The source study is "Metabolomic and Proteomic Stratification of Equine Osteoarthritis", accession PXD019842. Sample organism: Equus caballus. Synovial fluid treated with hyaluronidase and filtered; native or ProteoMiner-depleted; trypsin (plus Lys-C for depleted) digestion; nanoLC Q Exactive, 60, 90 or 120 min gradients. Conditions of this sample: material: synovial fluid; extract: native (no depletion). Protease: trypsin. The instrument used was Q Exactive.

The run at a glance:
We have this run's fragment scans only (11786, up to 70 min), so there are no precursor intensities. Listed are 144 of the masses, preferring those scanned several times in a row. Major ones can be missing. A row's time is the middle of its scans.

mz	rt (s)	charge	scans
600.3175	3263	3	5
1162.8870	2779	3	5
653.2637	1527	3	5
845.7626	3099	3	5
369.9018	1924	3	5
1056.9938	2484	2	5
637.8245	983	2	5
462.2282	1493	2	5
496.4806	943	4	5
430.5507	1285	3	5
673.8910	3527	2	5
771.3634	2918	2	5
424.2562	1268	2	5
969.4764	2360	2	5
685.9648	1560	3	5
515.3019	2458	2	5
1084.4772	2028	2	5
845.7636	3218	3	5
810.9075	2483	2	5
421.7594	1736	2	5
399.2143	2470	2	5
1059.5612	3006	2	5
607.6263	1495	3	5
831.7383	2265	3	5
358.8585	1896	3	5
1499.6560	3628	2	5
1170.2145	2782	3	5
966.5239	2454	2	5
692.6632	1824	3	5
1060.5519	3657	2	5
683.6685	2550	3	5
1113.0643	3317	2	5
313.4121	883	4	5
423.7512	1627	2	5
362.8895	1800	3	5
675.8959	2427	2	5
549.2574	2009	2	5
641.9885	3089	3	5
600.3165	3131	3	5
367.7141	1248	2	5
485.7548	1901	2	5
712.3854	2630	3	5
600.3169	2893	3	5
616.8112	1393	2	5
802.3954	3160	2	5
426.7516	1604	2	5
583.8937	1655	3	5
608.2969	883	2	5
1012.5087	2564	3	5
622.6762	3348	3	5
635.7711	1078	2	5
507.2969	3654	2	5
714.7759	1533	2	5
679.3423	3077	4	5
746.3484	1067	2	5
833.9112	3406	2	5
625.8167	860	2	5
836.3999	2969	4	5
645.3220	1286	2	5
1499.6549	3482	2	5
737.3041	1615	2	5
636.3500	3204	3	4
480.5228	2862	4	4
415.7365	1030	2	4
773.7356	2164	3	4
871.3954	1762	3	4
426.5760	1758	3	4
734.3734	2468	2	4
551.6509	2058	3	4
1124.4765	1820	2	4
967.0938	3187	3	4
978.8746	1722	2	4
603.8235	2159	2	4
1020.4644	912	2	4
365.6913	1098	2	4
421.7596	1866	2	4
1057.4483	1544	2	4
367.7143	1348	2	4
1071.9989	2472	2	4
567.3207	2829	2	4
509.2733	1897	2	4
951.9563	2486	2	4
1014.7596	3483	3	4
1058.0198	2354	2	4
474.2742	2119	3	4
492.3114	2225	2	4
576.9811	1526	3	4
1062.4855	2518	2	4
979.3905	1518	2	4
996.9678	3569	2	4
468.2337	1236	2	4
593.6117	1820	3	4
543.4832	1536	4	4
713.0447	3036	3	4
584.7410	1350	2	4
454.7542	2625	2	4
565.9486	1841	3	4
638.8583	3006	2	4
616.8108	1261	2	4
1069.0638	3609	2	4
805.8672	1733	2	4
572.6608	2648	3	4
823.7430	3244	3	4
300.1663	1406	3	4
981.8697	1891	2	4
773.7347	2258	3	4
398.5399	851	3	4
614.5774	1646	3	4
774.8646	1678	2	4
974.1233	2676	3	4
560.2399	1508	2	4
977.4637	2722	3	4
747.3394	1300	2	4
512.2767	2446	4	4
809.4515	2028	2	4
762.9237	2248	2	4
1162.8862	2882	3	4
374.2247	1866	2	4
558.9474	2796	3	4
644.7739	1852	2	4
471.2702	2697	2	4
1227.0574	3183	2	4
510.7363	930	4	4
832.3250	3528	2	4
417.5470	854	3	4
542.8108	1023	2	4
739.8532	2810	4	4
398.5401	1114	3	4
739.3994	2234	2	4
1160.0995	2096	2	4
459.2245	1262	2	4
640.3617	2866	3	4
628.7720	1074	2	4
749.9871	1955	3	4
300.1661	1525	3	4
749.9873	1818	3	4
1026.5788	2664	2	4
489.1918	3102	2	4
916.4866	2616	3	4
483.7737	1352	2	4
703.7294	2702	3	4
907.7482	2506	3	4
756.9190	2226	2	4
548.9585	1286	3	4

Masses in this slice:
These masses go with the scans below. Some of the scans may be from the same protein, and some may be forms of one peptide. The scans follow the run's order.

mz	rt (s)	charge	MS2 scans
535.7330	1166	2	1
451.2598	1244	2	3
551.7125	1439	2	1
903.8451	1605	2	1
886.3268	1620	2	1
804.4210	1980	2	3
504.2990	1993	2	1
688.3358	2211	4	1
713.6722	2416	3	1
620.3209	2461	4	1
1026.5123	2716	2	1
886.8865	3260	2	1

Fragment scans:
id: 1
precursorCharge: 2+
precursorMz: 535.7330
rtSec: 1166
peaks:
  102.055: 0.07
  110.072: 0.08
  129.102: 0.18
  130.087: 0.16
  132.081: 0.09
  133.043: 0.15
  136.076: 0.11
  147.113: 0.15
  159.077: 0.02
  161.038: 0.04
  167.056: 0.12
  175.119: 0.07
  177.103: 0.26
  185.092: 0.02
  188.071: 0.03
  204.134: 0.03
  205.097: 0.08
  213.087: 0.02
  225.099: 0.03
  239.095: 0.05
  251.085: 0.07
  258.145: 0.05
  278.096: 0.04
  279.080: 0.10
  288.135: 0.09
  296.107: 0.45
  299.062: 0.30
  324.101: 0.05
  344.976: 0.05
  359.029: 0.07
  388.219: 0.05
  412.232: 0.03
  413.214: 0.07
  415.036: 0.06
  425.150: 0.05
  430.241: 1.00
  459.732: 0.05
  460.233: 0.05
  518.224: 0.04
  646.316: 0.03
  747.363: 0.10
Ranking:
1. C[Carbamidomethyl]YTTDPGTR	probable, 95%
Labelled peaks:
430.241: y(4)
296.107: a(2)
133.043: a(1)
136.076: immonium Y
747.363: y(7)
413.214: y(4)-NH3
175.119: y(1)
324.101: b(2)
425.150: b(3)
646.316: y(6)
412.232: y(4)-H2O
213.087: DP internal
185.092: DP-CO internal
159.077: GT internal

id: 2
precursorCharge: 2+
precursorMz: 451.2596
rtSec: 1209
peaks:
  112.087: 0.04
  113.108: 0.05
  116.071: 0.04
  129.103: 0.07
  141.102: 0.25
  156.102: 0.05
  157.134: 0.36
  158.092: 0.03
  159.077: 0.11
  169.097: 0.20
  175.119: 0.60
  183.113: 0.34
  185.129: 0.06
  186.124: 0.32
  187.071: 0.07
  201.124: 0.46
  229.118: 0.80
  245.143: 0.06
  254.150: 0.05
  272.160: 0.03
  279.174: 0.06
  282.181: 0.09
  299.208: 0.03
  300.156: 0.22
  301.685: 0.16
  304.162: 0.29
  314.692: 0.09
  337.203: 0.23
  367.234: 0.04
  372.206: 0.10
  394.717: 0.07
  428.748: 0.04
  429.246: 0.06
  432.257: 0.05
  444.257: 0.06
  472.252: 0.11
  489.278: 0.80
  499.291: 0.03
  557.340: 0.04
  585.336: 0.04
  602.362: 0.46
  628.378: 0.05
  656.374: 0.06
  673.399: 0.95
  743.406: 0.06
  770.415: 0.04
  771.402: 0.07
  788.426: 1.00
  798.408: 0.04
Ranking:
1. LDAKAVER	confident, 99%
Labelled peaks:
788.426: y(7)
673.399: y(6)
229.118: b(2)
175.119: y(1)
201.124: a(2)
602.362: y(5)
304.162: y(2)
337.203: y(6)²⁺
300.156: b(3)
301.685: y(5)²⁺
159.077: DA-CO internal
771.402: y(7)-NH3
187.071: DA internal
394.717: y(7)²⁺
656.374: y(6)-NH3
112.087: immonium R-NH3
770.415: y(7)-H2O
585.336: y(5)-NH3
158.092: y(1)-NH3
299.208: KAV internal
272.160: a(3)
499.291: b(5)

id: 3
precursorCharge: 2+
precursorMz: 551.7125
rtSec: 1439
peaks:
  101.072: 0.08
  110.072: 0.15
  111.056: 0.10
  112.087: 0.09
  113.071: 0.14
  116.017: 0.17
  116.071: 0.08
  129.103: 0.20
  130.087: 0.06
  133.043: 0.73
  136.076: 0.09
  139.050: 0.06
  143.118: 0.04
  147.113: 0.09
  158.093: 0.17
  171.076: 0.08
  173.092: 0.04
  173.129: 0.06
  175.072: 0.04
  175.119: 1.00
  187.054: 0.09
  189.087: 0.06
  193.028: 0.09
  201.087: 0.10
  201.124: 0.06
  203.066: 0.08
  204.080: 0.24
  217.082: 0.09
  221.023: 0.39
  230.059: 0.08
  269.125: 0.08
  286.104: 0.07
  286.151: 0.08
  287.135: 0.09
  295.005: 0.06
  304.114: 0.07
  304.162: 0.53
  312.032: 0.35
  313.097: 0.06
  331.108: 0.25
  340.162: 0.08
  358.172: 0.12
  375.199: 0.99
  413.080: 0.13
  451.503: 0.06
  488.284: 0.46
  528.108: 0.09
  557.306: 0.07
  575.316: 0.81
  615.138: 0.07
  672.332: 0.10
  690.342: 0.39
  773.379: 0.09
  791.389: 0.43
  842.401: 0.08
Ranking:
1. C[Trioxidation]C[Carbamidomethyl]TDSLAER	probable, 90%
Labelled peaks:
175.119: y(1)
375.199: y(3)
575.316: y(5)
133.043: immonium C(cam)
304.162: y(2)
488.284: y(4)
791.389: y(7)
690.342: y(6)
312.032: b(2)
158.093: y(1)-NH3
413.080: b(3)
358.172: y(3)-NH3
201.087: AE internal
672.332: y(6)-H2O
287.135: y(2)-NH3
528.108: b(4)
773.379: y(7)-H2O
217.082: TD internal
112.087: immonium R-NH3
286.151: y(2)-H2O
203.066: DS internal
304.114: TDS internal
286.104: TDS-H2O internal
557.306: y(5)-H2O
615.138: b(5)
173.129: SL-CO internal
189.087: TD-CO internal
201.124: SL internal
173.092: AE-CO internal
175.072: DS-CO internal

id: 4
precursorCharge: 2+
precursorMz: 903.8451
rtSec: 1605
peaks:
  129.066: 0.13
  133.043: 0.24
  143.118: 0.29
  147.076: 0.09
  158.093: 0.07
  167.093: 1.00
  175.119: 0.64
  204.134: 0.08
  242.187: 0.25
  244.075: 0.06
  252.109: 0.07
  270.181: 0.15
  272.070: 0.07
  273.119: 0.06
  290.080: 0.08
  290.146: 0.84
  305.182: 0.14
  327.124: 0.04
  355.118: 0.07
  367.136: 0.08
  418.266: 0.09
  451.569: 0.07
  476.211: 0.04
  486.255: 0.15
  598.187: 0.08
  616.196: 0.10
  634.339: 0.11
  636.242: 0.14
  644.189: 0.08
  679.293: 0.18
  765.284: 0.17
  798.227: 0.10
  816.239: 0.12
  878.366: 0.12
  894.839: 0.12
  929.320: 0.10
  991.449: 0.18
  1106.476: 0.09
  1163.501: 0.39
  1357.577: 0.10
Ranking:
1. EC[Carbamidomethyl]C[Carbamidomethyl]H[Carbamidomethyl]GDLLEC[Carbamidomethyl]ADDR	likely, 75%
Labelled peaks:
290.146: y(2)
175.119: y(1)
1163.501: y(10)
133.043: immonium C(cam)
679.293: y(11)²⁺
991.449: y(8)
765.284: y(6)
636.242: y(5)
816.239: b(6)
878.366: y(7)
894.839: parent-H2O²⁺
798.227: b(6)-H2O
616.196: a(4)
929.320: b(7)
1357.577: y(11)
1106.476: y(9)
644.189: b(4)
367.136: H[Carbamidomethyl]GD internal
290.080: b(2)
158.093: y(1)-NH3
355.118: C[Carbamidomethyl]H[Carbamidomethyl] internal
252.109: H[Carbamidomethyl]G internal
272.070: b(2)-H2O
273.119: y(2)-NH3
476.211: y(4)
327.124: C[Carbamidomethyl]H[Carbamidomethyl]-CO internal

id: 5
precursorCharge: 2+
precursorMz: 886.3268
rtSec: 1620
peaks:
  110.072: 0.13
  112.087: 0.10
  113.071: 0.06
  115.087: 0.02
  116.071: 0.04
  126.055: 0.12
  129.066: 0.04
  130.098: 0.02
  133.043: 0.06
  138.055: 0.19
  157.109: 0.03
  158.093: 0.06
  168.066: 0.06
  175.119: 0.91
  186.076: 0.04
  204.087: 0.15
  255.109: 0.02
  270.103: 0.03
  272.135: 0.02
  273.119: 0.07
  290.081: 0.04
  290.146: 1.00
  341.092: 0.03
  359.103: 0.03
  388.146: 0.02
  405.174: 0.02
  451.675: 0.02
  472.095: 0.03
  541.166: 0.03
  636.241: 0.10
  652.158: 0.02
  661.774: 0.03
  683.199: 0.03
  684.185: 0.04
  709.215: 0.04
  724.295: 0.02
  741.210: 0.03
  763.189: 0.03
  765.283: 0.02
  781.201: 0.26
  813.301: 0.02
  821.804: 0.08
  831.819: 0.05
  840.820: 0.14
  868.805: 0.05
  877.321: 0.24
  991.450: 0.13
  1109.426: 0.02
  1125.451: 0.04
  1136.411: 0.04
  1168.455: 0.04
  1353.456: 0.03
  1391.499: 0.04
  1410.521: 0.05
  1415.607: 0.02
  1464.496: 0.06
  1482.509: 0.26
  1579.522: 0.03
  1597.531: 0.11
Ranking:
1. EC[Carbamidomethyl]C[Carbamidomethyl]HGDLLEC[Carbamidomethyl]ADDR with a sodium ion in place of a proton (+21.982 Da); the site is not settled	probable, 90%
Labelled peaks:
290.146: y(2)
175.119: y(1)
1482.509: b(12)
781.201: b(6)
877.321: parent-H2O²⁺
991.450: y(8)
110.072: immonium H
1597.531: b(13)
636.241: y(5)
112.087: immonium R-NH3
821.804: y(13)²⁺
273.119: y(2)-NH3
1464.496: b(12)-H2O
158.093: y(1)-NH3
133.043: immonium C(cam)
1168.455: y(10)-NH3
1136.411: b(9)
290.081: b(2)
763.189: b(6)-H2O
157.109: y(1)-H2O
1579.522: b(13)-H2O
661.774: y(11)²⁺
405.174: y(3)
765.283: y(6)
272.135: y(2)-H2O
388.146: y(3)-NH3

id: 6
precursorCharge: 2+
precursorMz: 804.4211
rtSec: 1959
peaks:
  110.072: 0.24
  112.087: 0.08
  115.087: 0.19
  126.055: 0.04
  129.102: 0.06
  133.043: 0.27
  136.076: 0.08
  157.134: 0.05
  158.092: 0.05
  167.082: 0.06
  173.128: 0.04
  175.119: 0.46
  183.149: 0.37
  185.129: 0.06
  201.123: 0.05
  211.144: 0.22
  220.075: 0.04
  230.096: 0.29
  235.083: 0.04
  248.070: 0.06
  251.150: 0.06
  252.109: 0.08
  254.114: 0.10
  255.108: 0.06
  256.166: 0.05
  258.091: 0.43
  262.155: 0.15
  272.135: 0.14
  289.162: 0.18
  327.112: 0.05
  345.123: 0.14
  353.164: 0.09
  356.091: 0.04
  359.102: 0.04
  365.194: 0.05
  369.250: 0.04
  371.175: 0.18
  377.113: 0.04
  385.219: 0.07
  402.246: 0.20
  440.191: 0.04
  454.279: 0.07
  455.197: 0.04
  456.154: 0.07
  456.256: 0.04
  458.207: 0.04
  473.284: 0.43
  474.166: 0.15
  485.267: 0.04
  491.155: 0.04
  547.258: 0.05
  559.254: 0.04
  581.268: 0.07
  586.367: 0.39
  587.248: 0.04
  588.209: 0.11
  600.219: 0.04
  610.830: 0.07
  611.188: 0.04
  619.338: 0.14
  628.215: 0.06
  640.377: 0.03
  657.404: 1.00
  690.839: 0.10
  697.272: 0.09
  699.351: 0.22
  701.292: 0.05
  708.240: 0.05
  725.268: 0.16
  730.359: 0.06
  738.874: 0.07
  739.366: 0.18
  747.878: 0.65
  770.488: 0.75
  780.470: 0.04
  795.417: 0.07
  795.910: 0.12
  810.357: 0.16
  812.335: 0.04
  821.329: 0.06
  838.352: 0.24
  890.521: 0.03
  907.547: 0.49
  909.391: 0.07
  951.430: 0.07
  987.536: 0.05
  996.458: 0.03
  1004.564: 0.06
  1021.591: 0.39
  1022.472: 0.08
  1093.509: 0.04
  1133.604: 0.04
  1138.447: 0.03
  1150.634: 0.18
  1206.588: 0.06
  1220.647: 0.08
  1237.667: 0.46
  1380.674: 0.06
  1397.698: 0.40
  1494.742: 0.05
Ranking:
1. LPC[Carbamidomethyl]SENHLALALNR	confident, 99%
Labelled peaks:
657.404: y(6)
770.488: y(7)
747.878: y(13)²⁺
907.547: y(8)
175.119: y(1)
1237.667: y(11)
473.284: y(4)
258.091: PC[Carbamidomethyl] internal
1397.698: y(12)
1021.591: y(9)
586.367: y(5)
183.149: a(2)
230.096: PC[Carbamidomethyl]-CO internal
133.043: immonium C(cam)
838.352: b(7)
110.072: immonium H
699.351: y(12)²⁺
211.144: b(2)
402.246: y(3)
371.175: b(3)
289.162: y(2)
1150.634: y(10)
739.366: y(13)-NH3²⁺
725.268: PC[Carbamidomethyl]SENH internal
810.357: a(7)
474.166: PC[Carbamidomethyl]SE internal
619.338: y(11)²⁺
272.135: y(2)-NH3
345.123: PC[Carbamidomethyl]S internal
795.910: parent-NH3²⁺
588.209: PC[Carbamidomethyl]SEN internal
690.839: y(12)-NH3²⁺
353.164: b(3)-H2O
1220.647: y(11)-NH3
1022.472: b(9)
112.087: immonium R-NH3
252.109: NH internal
738.874: y(13)-H2O²⁺
385.219: y(3)-NH3
951.430: b(8)
795.417: parent-H2O²⁺
454.279: y(8)²⁺
1380.674: y(12)-NH3
1004.564: y(9)-NH3
1206.588: b(11)
248.070: C[Carbamidomethyl]S internal
251.150: HL internal
821.329: b(7)-NH3
185.129: LA internal
365.194: NHL internal
701.292: b(6)
1494.742: y(13)
256.166: ALA internal
157.134: LA-CO internal
158.092: y(1)-NH3
327.112: PC[Carbamidomethyl]S-H2O internal
458.207: b(4)
369.250: LALA internal
377.113: C[Carbamidomethyl]SE internal
220.075: C[Carbamidomethyl]S-CO internal
587.248: b(5)
491.155: C[Carbamidomethyl]SEN internal
1133.604: y(10)-NH3
559.254: a(5)
456.256: y(4)-NH3
359.102: C[Carbamidomethyl]SE-H2O internal
640.377: y(6)-NH3
890.521: y(8)-NH3

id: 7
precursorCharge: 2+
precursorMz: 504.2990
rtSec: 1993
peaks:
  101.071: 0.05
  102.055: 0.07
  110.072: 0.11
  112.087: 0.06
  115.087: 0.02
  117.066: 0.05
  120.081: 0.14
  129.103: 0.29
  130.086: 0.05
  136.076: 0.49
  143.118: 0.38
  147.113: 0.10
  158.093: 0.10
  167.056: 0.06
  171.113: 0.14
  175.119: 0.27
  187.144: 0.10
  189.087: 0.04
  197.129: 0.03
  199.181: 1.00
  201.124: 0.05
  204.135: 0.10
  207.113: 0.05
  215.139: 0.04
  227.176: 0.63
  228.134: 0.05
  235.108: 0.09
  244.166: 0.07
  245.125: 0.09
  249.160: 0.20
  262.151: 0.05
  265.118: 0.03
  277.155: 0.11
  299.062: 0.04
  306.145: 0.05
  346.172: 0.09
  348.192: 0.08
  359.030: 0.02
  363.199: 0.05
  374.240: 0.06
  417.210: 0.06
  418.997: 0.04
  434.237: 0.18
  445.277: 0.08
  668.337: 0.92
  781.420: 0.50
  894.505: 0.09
Ranking:
1. LLIYRSN[Deamidated]K	possible, 60%
2. LLIYGVSSR	unlikely, 15%
3. LLIYR[Deamidated]SNK	unlikely, 15%
Labelled peaks (first sequence):
199.181: a(2)
668.337: y(5)
227.176: b(2)
781.420: y(6)
136.076: immonium Y
129.103: y(1)-H2O
249.160: IY-CO internal
277.155: IY internal
147.113: y(1)
894.505: y(7)
112.087: immonium R-NH3
130.086: y(1)-NH3

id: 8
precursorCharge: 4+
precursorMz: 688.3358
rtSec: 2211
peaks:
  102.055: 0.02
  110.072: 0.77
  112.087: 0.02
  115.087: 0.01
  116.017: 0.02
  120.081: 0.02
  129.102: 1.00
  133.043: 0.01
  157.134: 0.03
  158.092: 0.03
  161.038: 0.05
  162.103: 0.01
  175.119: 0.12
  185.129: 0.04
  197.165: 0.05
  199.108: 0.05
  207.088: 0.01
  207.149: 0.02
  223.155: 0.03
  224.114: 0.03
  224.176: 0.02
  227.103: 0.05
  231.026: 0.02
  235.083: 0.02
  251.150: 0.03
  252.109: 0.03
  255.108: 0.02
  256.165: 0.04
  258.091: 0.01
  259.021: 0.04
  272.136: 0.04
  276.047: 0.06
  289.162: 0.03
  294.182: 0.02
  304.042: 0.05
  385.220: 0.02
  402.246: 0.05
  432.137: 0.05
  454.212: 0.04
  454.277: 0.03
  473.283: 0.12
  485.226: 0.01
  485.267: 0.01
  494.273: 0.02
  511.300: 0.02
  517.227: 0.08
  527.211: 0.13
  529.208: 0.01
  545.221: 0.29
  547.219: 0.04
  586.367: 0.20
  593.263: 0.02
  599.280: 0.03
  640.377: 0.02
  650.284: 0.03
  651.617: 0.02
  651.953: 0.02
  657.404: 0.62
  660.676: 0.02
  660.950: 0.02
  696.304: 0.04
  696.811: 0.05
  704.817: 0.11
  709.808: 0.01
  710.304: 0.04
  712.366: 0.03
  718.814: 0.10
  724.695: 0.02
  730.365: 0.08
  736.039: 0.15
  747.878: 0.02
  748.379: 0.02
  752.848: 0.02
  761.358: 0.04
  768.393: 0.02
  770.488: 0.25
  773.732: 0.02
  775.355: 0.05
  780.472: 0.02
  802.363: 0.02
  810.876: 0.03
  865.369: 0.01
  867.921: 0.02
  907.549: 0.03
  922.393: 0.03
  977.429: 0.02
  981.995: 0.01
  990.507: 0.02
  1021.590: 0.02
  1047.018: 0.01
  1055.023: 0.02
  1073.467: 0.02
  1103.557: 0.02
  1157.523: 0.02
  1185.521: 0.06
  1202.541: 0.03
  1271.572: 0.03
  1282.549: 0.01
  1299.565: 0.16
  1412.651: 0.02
Ranking: no peptide assigned

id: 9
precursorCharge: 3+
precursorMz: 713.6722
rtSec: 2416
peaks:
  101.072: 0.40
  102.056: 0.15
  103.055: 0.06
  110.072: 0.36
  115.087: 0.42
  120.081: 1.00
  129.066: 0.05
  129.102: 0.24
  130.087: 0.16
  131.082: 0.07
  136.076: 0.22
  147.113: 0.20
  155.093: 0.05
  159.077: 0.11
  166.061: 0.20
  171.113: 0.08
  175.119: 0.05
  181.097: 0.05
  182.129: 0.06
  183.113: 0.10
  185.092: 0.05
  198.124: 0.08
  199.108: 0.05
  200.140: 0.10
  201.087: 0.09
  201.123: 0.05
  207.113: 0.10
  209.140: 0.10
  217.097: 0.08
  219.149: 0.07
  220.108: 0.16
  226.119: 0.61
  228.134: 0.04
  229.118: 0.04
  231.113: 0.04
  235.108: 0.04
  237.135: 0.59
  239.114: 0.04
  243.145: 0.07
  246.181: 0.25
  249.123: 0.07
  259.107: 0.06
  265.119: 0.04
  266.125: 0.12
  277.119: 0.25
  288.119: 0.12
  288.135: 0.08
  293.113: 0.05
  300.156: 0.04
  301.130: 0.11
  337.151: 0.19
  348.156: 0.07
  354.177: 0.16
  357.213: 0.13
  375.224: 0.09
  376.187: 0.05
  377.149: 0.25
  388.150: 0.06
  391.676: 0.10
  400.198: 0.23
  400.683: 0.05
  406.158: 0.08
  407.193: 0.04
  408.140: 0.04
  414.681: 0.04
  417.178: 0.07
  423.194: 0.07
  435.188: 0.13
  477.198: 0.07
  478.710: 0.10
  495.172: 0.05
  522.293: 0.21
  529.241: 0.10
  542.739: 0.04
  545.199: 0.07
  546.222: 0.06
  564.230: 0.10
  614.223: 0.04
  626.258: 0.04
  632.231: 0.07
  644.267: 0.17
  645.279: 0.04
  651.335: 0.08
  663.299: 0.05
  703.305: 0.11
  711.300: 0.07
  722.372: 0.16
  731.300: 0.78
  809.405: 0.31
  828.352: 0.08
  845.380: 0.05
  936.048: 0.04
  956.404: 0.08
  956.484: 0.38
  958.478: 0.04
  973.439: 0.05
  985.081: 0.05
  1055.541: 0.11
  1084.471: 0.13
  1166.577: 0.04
Ranking:
1. VHYEDSPQQVFSAEFEVK	confident, 99%
Labelled peaks:
120.081: immonium F
731.300: b(6)
226.119: PQ internal
237.135: b(2)
101.072: immonium Q
110.072: immonium H
809.405: y(7)
277.119: EF internal
246.181: y(2)
129.102: y(1)-H2O
400.198: b(3)
136.076: immonium Y
522.293: y(4)
147.113: y(1)
644.267: b(5)
130.087: y(1)-NH3
354.177: PQQ internal
722.372: y(6)
102.056: immonium E
357.213: y(3)-H2O
1084.471: b(9)
435.188: FSAE internal
288.119: SAE internal
159.077: SA internal
1055.541: y(9)
703.305: a(6)
301.130: HY internal
209.140: a(2)
529.241: b(4)
207.113: FS-CO internal
478.710: b(8)²⁺
200.140: QV-CO internal
375.224: y(3)
201.087: AE internal
406.158: EFE internal
198.124: PQ-CO internal
217.097: FS-H2O internal
651.335: y(5)
828.352: b(7)
956.404: b(8)
131.082: SA-CO internal
249.123: EF-CO internal
477.198: AEFE internal
545.199: HYED internal
348.156: AEF internal
259.107: EF-H2O internal
388.150: EFE-H2O internal
376.187: FEV internal
495.172: YEDS internal
185.092: SP internal
293.113: YE internal
201.123: EV-CO internal
1166.577: y(10)-NH3
235.108: FS internal
229.118: EV internal
626.258: b(5)-H2O
414.681: b(7)²⁺
542.739: b(9)²⁺
228.134: QV internal
408.140: YED internal
265.119: YE-CO internal

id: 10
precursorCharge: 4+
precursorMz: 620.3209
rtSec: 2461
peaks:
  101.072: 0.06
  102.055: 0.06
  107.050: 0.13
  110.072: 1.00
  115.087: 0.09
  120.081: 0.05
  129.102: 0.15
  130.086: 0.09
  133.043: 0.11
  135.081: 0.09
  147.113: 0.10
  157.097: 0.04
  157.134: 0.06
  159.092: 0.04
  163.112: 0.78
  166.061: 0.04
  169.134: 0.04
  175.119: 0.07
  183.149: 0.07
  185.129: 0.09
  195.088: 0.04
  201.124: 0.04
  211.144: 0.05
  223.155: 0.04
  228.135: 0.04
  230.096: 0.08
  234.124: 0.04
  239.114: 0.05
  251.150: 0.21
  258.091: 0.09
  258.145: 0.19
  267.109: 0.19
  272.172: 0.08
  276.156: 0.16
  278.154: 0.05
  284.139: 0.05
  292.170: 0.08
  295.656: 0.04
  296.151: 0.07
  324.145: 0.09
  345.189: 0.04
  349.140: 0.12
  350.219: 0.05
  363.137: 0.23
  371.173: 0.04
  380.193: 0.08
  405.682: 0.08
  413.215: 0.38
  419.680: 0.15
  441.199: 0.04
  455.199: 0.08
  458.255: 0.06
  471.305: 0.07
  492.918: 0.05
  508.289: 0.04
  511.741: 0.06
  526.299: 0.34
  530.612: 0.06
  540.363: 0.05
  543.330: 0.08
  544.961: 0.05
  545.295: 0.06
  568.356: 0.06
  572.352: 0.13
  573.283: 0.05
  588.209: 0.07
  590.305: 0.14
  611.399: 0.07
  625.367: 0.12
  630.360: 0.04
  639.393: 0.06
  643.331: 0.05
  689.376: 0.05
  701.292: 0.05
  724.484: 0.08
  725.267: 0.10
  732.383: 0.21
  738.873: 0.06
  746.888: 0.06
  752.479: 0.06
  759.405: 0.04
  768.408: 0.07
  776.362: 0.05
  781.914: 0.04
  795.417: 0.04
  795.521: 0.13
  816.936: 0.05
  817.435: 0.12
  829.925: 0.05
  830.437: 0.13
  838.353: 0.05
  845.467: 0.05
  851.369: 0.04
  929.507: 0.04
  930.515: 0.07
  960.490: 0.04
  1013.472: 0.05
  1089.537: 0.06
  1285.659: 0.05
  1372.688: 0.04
Compared with scan 6, this peptide measures about 870.43 Da heavier. Shared peaks include scan 6's b(2), b(3), b(6) and b(7).
Ranking:
1. LPC[Carbamidomethyl]SENHLALALNRLC[Trioxidation]VLHEK	probable, 90%
Labelled peaks:
110.072: immonium H
413.215: y(3)
526.299: y(4)
258.145: y(2)-H2O
276.156: y(2)
129.102: y(1)-H2O
419.680: b(7)²⁺
625.367: y(5)
133.043: immonium C(cam)
725.267: PC[Carbamidomethyl]SENH internal
147.113: y(1)
130.086: y(1)-NH3
380.193: LHE internal
183.149: a(2)
588.209: PC[Carbamidomethyl]SEN internal
102.055: immonium E
511.741: b(9)²⁺
530.612: b(14)³⁺
350.219: VLH internal
701.292: b(6)
776.362: y(6)
838.353: b(7)
211.144: b(2)
795.417: b(14)²⁺
371.173: b(3)
508.289: y(4)-H2O

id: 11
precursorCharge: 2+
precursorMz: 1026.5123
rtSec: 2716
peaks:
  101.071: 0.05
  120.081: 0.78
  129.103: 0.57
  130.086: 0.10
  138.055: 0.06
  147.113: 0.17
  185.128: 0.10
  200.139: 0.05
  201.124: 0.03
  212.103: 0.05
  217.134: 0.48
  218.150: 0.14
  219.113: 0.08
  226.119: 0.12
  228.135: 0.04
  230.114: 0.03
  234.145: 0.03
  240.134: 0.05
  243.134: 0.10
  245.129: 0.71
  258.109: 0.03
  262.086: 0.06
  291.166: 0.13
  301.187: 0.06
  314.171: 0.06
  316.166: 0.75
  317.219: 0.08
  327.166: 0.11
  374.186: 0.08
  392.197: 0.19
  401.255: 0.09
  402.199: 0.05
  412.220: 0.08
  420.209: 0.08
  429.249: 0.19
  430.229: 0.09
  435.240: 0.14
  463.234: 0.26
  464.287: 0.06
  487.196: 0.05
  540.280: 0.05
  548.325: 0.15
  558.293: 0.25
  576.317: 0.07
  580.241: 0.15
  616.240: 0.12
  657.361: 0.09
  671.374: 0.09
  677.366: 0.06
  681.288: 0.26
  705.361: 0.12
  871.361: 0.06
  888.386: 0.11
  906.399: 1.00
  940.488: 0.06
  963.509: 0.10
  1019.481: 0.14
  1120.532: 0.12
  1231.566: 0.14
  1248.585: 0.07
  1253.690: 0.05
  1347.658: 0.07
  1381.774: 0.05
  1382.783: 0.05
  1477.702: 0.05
Ranking:
1. FPFALEVQTLPQTC[Carbamidomethyl]EGSK	confident, 99%
Labelled peaks:
906.399: y(8)
120.081: immonium F
316.166: PFA internal
245.129: b(2)
129.103: y(1)-H2O
217.134: a(2)
463.234: b(4)
681.288: y(6)
429.249: PFAL internal
392.197: b(3)
147.113: y(1)
548.325: a(5)
580.241: y(5)
435.240: a(4)
1231.566: y(11)-NH3
1019.481: y(9)
291.166: y(3)
705.361: b(6)
616.240: PQTC[Carbamidomethyl]E internal
226.119: PQ internal
1120.532: y(10)
327.166: PQT internal
888.386: y(8)-H2O
130.086: y(1)-NH3
243.134: LE internal
185.128: AL internal
657.361: PFALEV internal
219.113: FA internal
420.209: y(4)
374.186: b(3)-H2O
1248.585: y(11)
1347.658: y(12)
576.317: b(5)
314.171: ALE internal
262.086: TC[Carbamidomethyl] internal
677.366: a(6)
487.196: PQTC[Carbamidomethyl] internal
212.103: QT-H2O internal
101.071: immonium Q
200.139: VQ-CO internal
402.199: y(4)-H2O
228.135: VQ internal
230.114: QT internal
234.145: y(2)
Further peaks fit a co-eluting peptide: ATKEQLKTVLGNFSAFVAK/2 at m/z 1026.58, with y(2) 218.150, b(3) 301.187, y(3) 317.219, b(4) 430.229, y(4) 464.287, b(5) 558.293, b(6) 671.374, y(9) 940.488, y(12) 1253.690

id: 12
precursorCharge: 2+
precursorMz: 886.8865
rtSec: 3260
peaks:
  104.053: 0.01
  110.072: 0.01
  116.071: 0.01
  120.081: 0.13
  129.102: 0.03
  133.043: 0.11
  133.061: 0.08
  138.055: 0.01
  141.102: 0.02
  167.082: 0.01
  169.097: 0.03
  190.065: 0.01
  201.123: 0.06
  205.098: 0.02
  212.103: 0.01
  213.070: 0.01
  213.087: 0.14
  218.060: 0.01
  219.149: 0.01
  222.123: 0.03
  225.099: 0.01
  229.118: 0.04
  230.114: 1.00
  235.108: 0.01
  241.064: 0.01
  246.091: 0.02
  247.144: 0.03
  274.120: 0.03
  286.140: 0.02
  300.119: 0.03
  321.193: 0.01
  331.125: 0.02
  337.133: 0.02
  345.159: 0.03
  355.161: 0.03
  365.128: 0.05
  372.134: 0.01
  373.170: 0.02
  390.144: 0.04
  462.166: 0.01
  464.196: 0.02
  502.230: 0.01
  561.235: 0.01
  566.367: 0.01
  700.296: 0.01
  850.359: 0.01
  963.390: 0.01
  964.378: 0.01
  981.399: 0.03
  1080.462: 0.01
Ranking:
1. DLGSFSENMVVFGC[Carbamidomethyl]PN	confident, 99%
Labelled peaks:
230.114: y(2)
213.087: y(2)-NH3
120.081: immonium F
133.043: immonium C(cam)
133.061: y(1)
201.123: a(2)
365.128: FGC[Carbamidomethyl] internal
390.144: y(3)
229.118: b(2)
355.161: b(4)-H2O
345.159: NMV internal
981.399: b(9)
247.144: VF internal
331.125: SEN internal
286.140: b(3)
246.091: NM internal
373.170: b(4)
205.098: FG internal
464.196: VFGC[Carbamidomethyl] internal
850.359: b(8)
218.060: GC[Carbamidomethyl] internal
462.166: SENM internal
219.149: VF-CO internal
502.230: b(5)-H2O
372.134: y(3)-H2O
104.053: immonium M
964.378: b(9)-NH3
212.103: y(2)-H2O
190.065: GC[Carbamidomethyl]-CO internal
235.108: SF internal
963.390: b(9)-H2O
1080.462: b(10)

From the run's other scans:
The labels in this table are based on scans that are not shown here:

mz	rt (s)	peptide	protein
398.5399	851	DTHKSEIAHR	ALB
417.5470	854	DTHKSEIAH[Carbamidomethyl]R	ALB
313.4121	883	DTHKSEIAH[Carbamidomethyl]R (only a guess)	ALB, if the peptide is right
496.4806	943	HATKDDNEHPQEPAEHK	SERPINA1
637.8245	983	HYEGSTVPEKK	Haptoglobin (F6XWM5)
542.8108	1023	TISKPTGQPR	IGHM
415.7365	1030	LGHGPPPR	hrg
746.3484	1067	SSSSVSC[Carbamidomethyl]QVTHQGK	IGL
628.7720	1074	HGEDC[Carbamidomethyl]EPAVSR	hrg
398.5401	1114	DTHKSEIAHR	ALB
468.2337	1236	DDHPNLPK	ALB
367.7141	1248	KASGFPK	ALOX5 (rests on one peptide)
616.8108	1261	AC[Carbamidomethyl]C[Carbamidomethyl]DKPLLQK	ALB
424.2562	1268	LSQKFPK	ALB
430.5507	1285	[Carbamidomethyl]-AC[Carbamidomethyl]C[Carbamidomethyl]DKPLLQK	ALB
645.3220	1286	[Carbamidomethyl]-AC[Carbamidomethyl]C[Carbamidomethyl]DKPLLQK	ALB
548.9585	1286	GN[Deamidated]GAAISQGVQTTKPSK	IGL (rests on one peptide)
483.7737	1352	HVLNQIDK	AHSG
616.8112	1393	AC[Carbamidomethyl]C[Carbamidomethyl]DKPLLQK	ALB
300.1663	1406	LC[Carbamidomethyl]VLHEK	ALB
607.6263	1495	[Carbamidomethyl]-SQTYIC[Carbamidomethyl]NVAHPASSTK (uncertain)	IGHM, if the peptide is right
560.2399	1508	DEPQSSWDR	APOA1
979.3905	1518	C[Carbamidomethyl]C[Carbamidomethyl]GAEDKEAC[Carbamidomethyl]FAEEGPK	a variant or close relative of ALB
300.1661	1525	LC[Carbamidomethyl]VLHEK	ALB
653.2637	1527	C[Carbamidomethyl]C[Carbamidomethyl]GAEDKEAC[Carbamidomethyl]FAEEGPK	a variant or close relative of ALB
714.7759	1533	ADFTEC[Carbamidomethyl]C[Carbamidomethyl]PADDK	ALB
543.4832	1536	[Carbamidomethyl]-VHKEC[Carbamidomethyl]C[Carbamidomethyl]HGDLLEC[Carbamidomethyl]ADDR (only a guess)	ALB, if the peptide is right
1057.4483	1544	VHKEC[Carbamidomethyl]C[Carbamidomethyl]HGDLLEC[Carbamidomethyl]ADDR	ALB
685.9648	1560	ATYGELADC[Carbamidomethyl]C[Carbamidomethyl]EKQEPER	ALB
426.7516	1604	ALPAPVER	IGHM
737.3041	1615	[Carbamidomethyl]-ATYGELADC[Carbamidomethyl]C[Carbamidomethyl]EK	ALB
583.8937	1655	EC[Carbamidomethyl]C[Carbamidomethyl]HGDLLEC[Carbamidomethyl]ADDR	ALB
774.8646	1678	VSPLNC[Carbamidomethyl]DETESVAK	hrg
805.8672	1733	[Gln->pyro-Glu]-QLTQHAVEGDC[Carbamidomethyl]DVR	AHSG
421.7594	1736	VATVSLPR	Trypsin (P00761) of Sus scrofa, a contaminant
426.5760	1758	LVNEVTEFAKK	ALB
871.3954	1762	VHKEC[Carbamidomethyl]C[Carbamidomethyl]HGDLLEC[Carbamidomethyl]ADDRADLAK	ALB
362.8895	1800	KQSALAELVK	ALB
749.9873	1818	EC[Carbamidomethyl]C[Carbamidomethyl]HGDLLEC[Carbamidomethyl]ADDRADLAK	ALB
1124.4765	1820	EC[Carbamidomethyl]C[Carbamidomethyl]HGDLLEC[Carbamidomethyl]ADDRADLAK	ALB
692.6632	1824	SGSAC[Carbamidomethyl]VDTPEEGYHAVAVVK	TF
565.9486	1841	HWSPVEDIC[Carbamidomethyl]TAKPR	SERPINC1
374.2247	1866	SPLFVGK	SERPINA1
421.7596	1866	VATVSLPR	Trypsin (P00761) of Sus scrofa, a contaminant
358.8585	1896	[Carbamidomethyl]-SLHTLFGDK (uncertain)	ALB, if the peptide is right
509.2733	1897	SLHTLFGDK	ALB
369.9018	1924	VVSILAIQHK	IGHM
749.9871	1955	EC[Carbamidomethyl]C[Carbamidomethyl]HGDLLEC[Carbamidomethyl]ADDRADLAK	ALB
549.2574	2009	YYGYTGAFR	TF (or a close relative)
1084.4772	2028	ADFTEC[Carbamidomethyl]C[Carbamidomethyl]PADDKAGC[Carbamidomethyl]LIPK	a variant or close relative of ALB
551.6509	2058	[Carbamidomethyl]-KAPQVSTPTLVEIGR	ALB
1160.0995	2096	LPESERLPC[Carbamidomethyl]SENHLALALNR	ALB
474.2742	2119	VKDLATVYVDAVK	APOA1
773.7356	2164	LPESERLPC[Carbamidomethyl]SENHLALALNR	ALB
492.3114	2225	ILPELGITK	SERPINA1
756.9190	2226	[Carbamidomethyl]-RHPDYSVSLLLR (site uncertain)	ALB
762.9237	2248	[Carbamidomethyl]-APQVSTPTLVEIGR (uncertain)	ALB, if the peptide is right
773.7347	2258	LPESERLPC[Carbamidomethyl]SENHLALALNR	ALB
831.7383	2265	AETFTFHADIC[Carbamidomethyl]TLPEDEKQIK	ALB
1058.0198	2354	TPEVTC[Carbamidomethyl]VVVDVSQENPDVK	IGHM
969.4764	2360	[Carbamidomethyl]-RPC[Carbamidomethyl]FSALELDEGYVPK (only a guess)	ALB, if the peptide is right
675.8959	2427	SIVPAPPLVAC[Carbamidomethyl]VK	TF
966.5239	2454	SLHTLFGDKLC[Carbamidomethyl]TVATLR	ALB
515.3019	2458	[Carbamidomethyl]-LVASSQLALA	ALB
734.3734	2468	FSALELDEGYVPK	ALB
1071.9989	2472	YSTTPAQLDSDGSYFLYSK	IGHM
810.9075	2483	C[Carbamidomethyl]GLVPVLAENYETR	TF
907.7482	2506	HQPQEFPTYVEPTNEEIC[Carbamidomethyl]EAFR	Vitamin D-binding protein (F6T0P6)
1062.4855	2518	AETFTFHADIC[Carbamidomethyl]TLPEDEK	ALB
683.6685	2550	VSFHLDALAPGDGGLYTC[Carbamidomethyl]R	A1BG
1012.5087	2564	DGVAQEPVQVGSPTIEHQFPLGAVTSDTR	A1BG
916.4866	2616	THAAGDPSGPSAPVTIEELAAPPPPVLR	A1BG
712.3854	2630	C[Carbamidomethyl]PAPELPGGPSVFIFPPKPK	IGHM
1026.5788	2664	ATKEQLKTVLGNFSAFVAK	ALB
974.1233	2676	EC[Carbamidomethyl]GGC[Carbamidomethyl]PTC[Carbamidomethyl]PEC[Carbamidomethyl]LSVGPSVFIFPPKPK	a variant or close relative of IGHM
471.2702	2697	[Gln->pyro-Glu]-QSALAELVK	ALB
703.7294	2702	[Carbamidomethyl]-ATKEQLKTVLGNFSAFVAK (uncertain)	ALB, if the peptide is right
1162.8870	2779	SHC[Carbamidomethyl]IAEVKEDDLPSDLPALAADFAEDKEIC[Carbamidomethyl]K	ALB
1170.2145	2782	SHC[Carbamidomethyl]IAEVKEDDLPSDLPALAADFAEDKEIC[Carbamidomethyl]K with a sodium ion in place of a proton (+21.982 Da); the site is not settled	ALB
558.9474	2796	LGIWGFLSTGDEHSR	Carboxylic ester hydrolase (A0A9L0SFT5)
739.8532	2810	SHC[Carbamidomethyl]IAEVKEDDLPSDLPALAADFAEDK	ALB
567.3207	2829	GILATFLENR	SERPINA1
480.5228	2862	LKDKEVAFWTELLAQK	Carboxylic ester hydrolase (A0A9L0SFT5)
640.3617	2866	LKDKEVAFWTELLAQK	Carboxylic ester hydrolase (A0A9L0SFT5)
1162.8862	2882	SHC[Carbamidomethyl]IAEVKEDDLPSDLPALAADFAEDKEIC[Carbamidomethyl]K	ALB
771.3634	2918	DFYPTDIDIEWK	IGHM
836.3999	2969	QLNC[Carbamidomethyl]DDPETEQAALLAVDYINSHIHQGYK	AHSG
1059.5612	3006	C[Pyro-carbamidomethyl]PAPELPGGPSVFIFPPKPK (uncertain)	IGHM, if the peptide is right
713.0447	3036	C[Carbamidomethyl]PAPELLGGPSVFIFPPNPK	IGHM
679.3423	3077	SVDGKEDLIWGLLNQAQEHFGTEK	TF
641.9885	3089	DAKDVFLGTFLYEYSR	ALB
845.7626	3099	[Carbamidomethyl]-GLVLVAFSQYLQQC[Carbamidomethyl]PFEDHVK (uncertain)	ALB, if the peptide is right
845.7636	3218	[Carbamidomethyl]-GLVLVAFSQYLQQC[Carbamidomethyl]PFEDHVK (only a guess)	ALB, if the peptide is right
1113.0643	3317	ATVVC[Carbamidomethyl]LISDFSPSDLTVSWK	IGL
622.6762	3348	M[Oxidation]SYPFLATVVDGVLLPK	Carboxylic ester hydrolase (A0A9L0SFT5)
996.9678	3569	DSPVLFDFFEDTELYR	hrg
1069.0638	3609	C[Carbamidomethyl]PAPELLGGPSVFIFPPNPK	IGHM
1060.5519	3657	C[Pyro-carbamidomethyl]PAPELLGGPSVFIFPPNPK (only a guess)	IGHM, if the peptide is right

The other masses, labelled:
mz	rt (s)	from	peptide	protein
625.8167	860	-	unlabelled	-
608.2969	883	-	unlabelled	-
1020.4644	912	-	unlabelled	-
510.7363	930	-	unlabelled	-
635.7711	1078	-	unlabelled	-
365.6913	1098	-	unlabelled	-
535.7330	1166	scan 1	C[Carbamidomethyl]YTTDPGTR	PLG
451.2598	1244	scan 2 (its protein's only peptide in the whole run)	LDAKAVER	CDADC1 (rests on one peptide)
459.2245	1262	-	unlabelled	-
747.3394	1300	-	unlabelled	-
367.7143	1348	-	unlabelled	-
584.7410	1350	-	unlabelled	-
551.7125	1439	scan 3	C[Trioxidation]C[Carbamidomethyl]TDSLAER	ALB
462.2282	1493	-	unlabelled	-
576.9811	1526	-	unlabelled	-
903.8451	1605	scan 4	EC[Carbamidomethyl]C[Carbamidomethyl]H[Carbamidomethyl]GDLLEC[Carbamidomethyl]ADDR (uncertain)	ALB, if the peptide is right
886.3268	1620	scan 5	EC[Carbamidomethyl]C[Carbamidomethyl]HGDLLEC[Carbamidomethyl]ADDR + a sodium ion in place of a proton (+21.982 Da) (site open)	ALB
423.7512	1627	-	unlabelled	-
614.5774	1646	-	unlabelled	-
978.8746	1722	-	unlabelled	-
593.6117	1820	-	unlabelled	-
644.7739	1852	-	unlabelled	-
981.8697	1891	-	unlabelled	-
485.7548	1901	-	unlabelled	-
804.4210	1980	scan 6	LPC[Carbamidomethyl]SENHLALALNR	ALB
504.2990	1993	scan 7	LLIYRSN[Deamidated]K (uncertain)	IGL, if the peptide is right
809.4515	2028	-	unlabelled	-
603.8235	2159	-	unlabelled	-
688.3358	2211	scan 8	unlabelled	-
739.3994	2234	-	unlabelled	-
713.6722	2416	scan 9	VHYEDSPQQVFSAEFEVK	Complement C3 (A0A9L0RG95)
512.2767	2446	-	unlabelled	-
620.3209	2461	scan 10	LPC[Carbamidomethyl]SENHLALALNRLC[Trioxidation]VLHEK	ALB
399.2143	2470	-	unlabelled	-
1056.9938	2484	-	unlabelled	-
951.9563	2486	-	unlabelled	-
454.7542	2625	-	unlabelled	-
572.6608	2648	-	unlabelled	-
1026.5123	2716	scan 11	FPFALEVQTLPQTC[Carbamidomethyl]EGSK	A2M
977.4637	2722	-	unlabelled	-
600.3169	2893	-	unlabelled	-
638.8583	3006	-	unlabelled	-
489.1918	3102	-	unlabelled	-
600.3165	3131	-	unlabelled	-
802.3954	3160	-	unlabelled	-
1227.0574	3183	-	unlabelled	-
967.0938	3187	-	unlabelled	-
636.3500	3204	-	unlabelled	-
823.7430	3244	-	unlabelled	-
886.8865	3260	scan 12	DLGSFSENMVVFGC[Carbamidomethyl]PN	Complement C3 (A0A9L0RG95)
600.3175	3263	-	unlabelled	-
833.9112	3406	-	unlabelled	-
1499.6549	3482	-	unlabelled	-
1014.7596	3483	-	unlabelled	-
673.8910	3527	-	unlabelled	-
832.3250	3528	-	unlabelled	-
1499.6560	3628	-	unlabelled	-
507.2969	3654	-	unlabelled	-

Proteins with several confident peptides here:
- Scans 3, 5, 6 and 10: 4 peptides of Albumin (ALB, P35747). These scans cover residues 267-280, 469-489 and 499-507 of its 607 residues. Scan 4 may belong here too.
- Scans 9 and 12: 2 peptides of Complement C3 (C3, A0A9L0RG95). These scans cover residues 281-298 and 1721-1736 of its 1736 residues.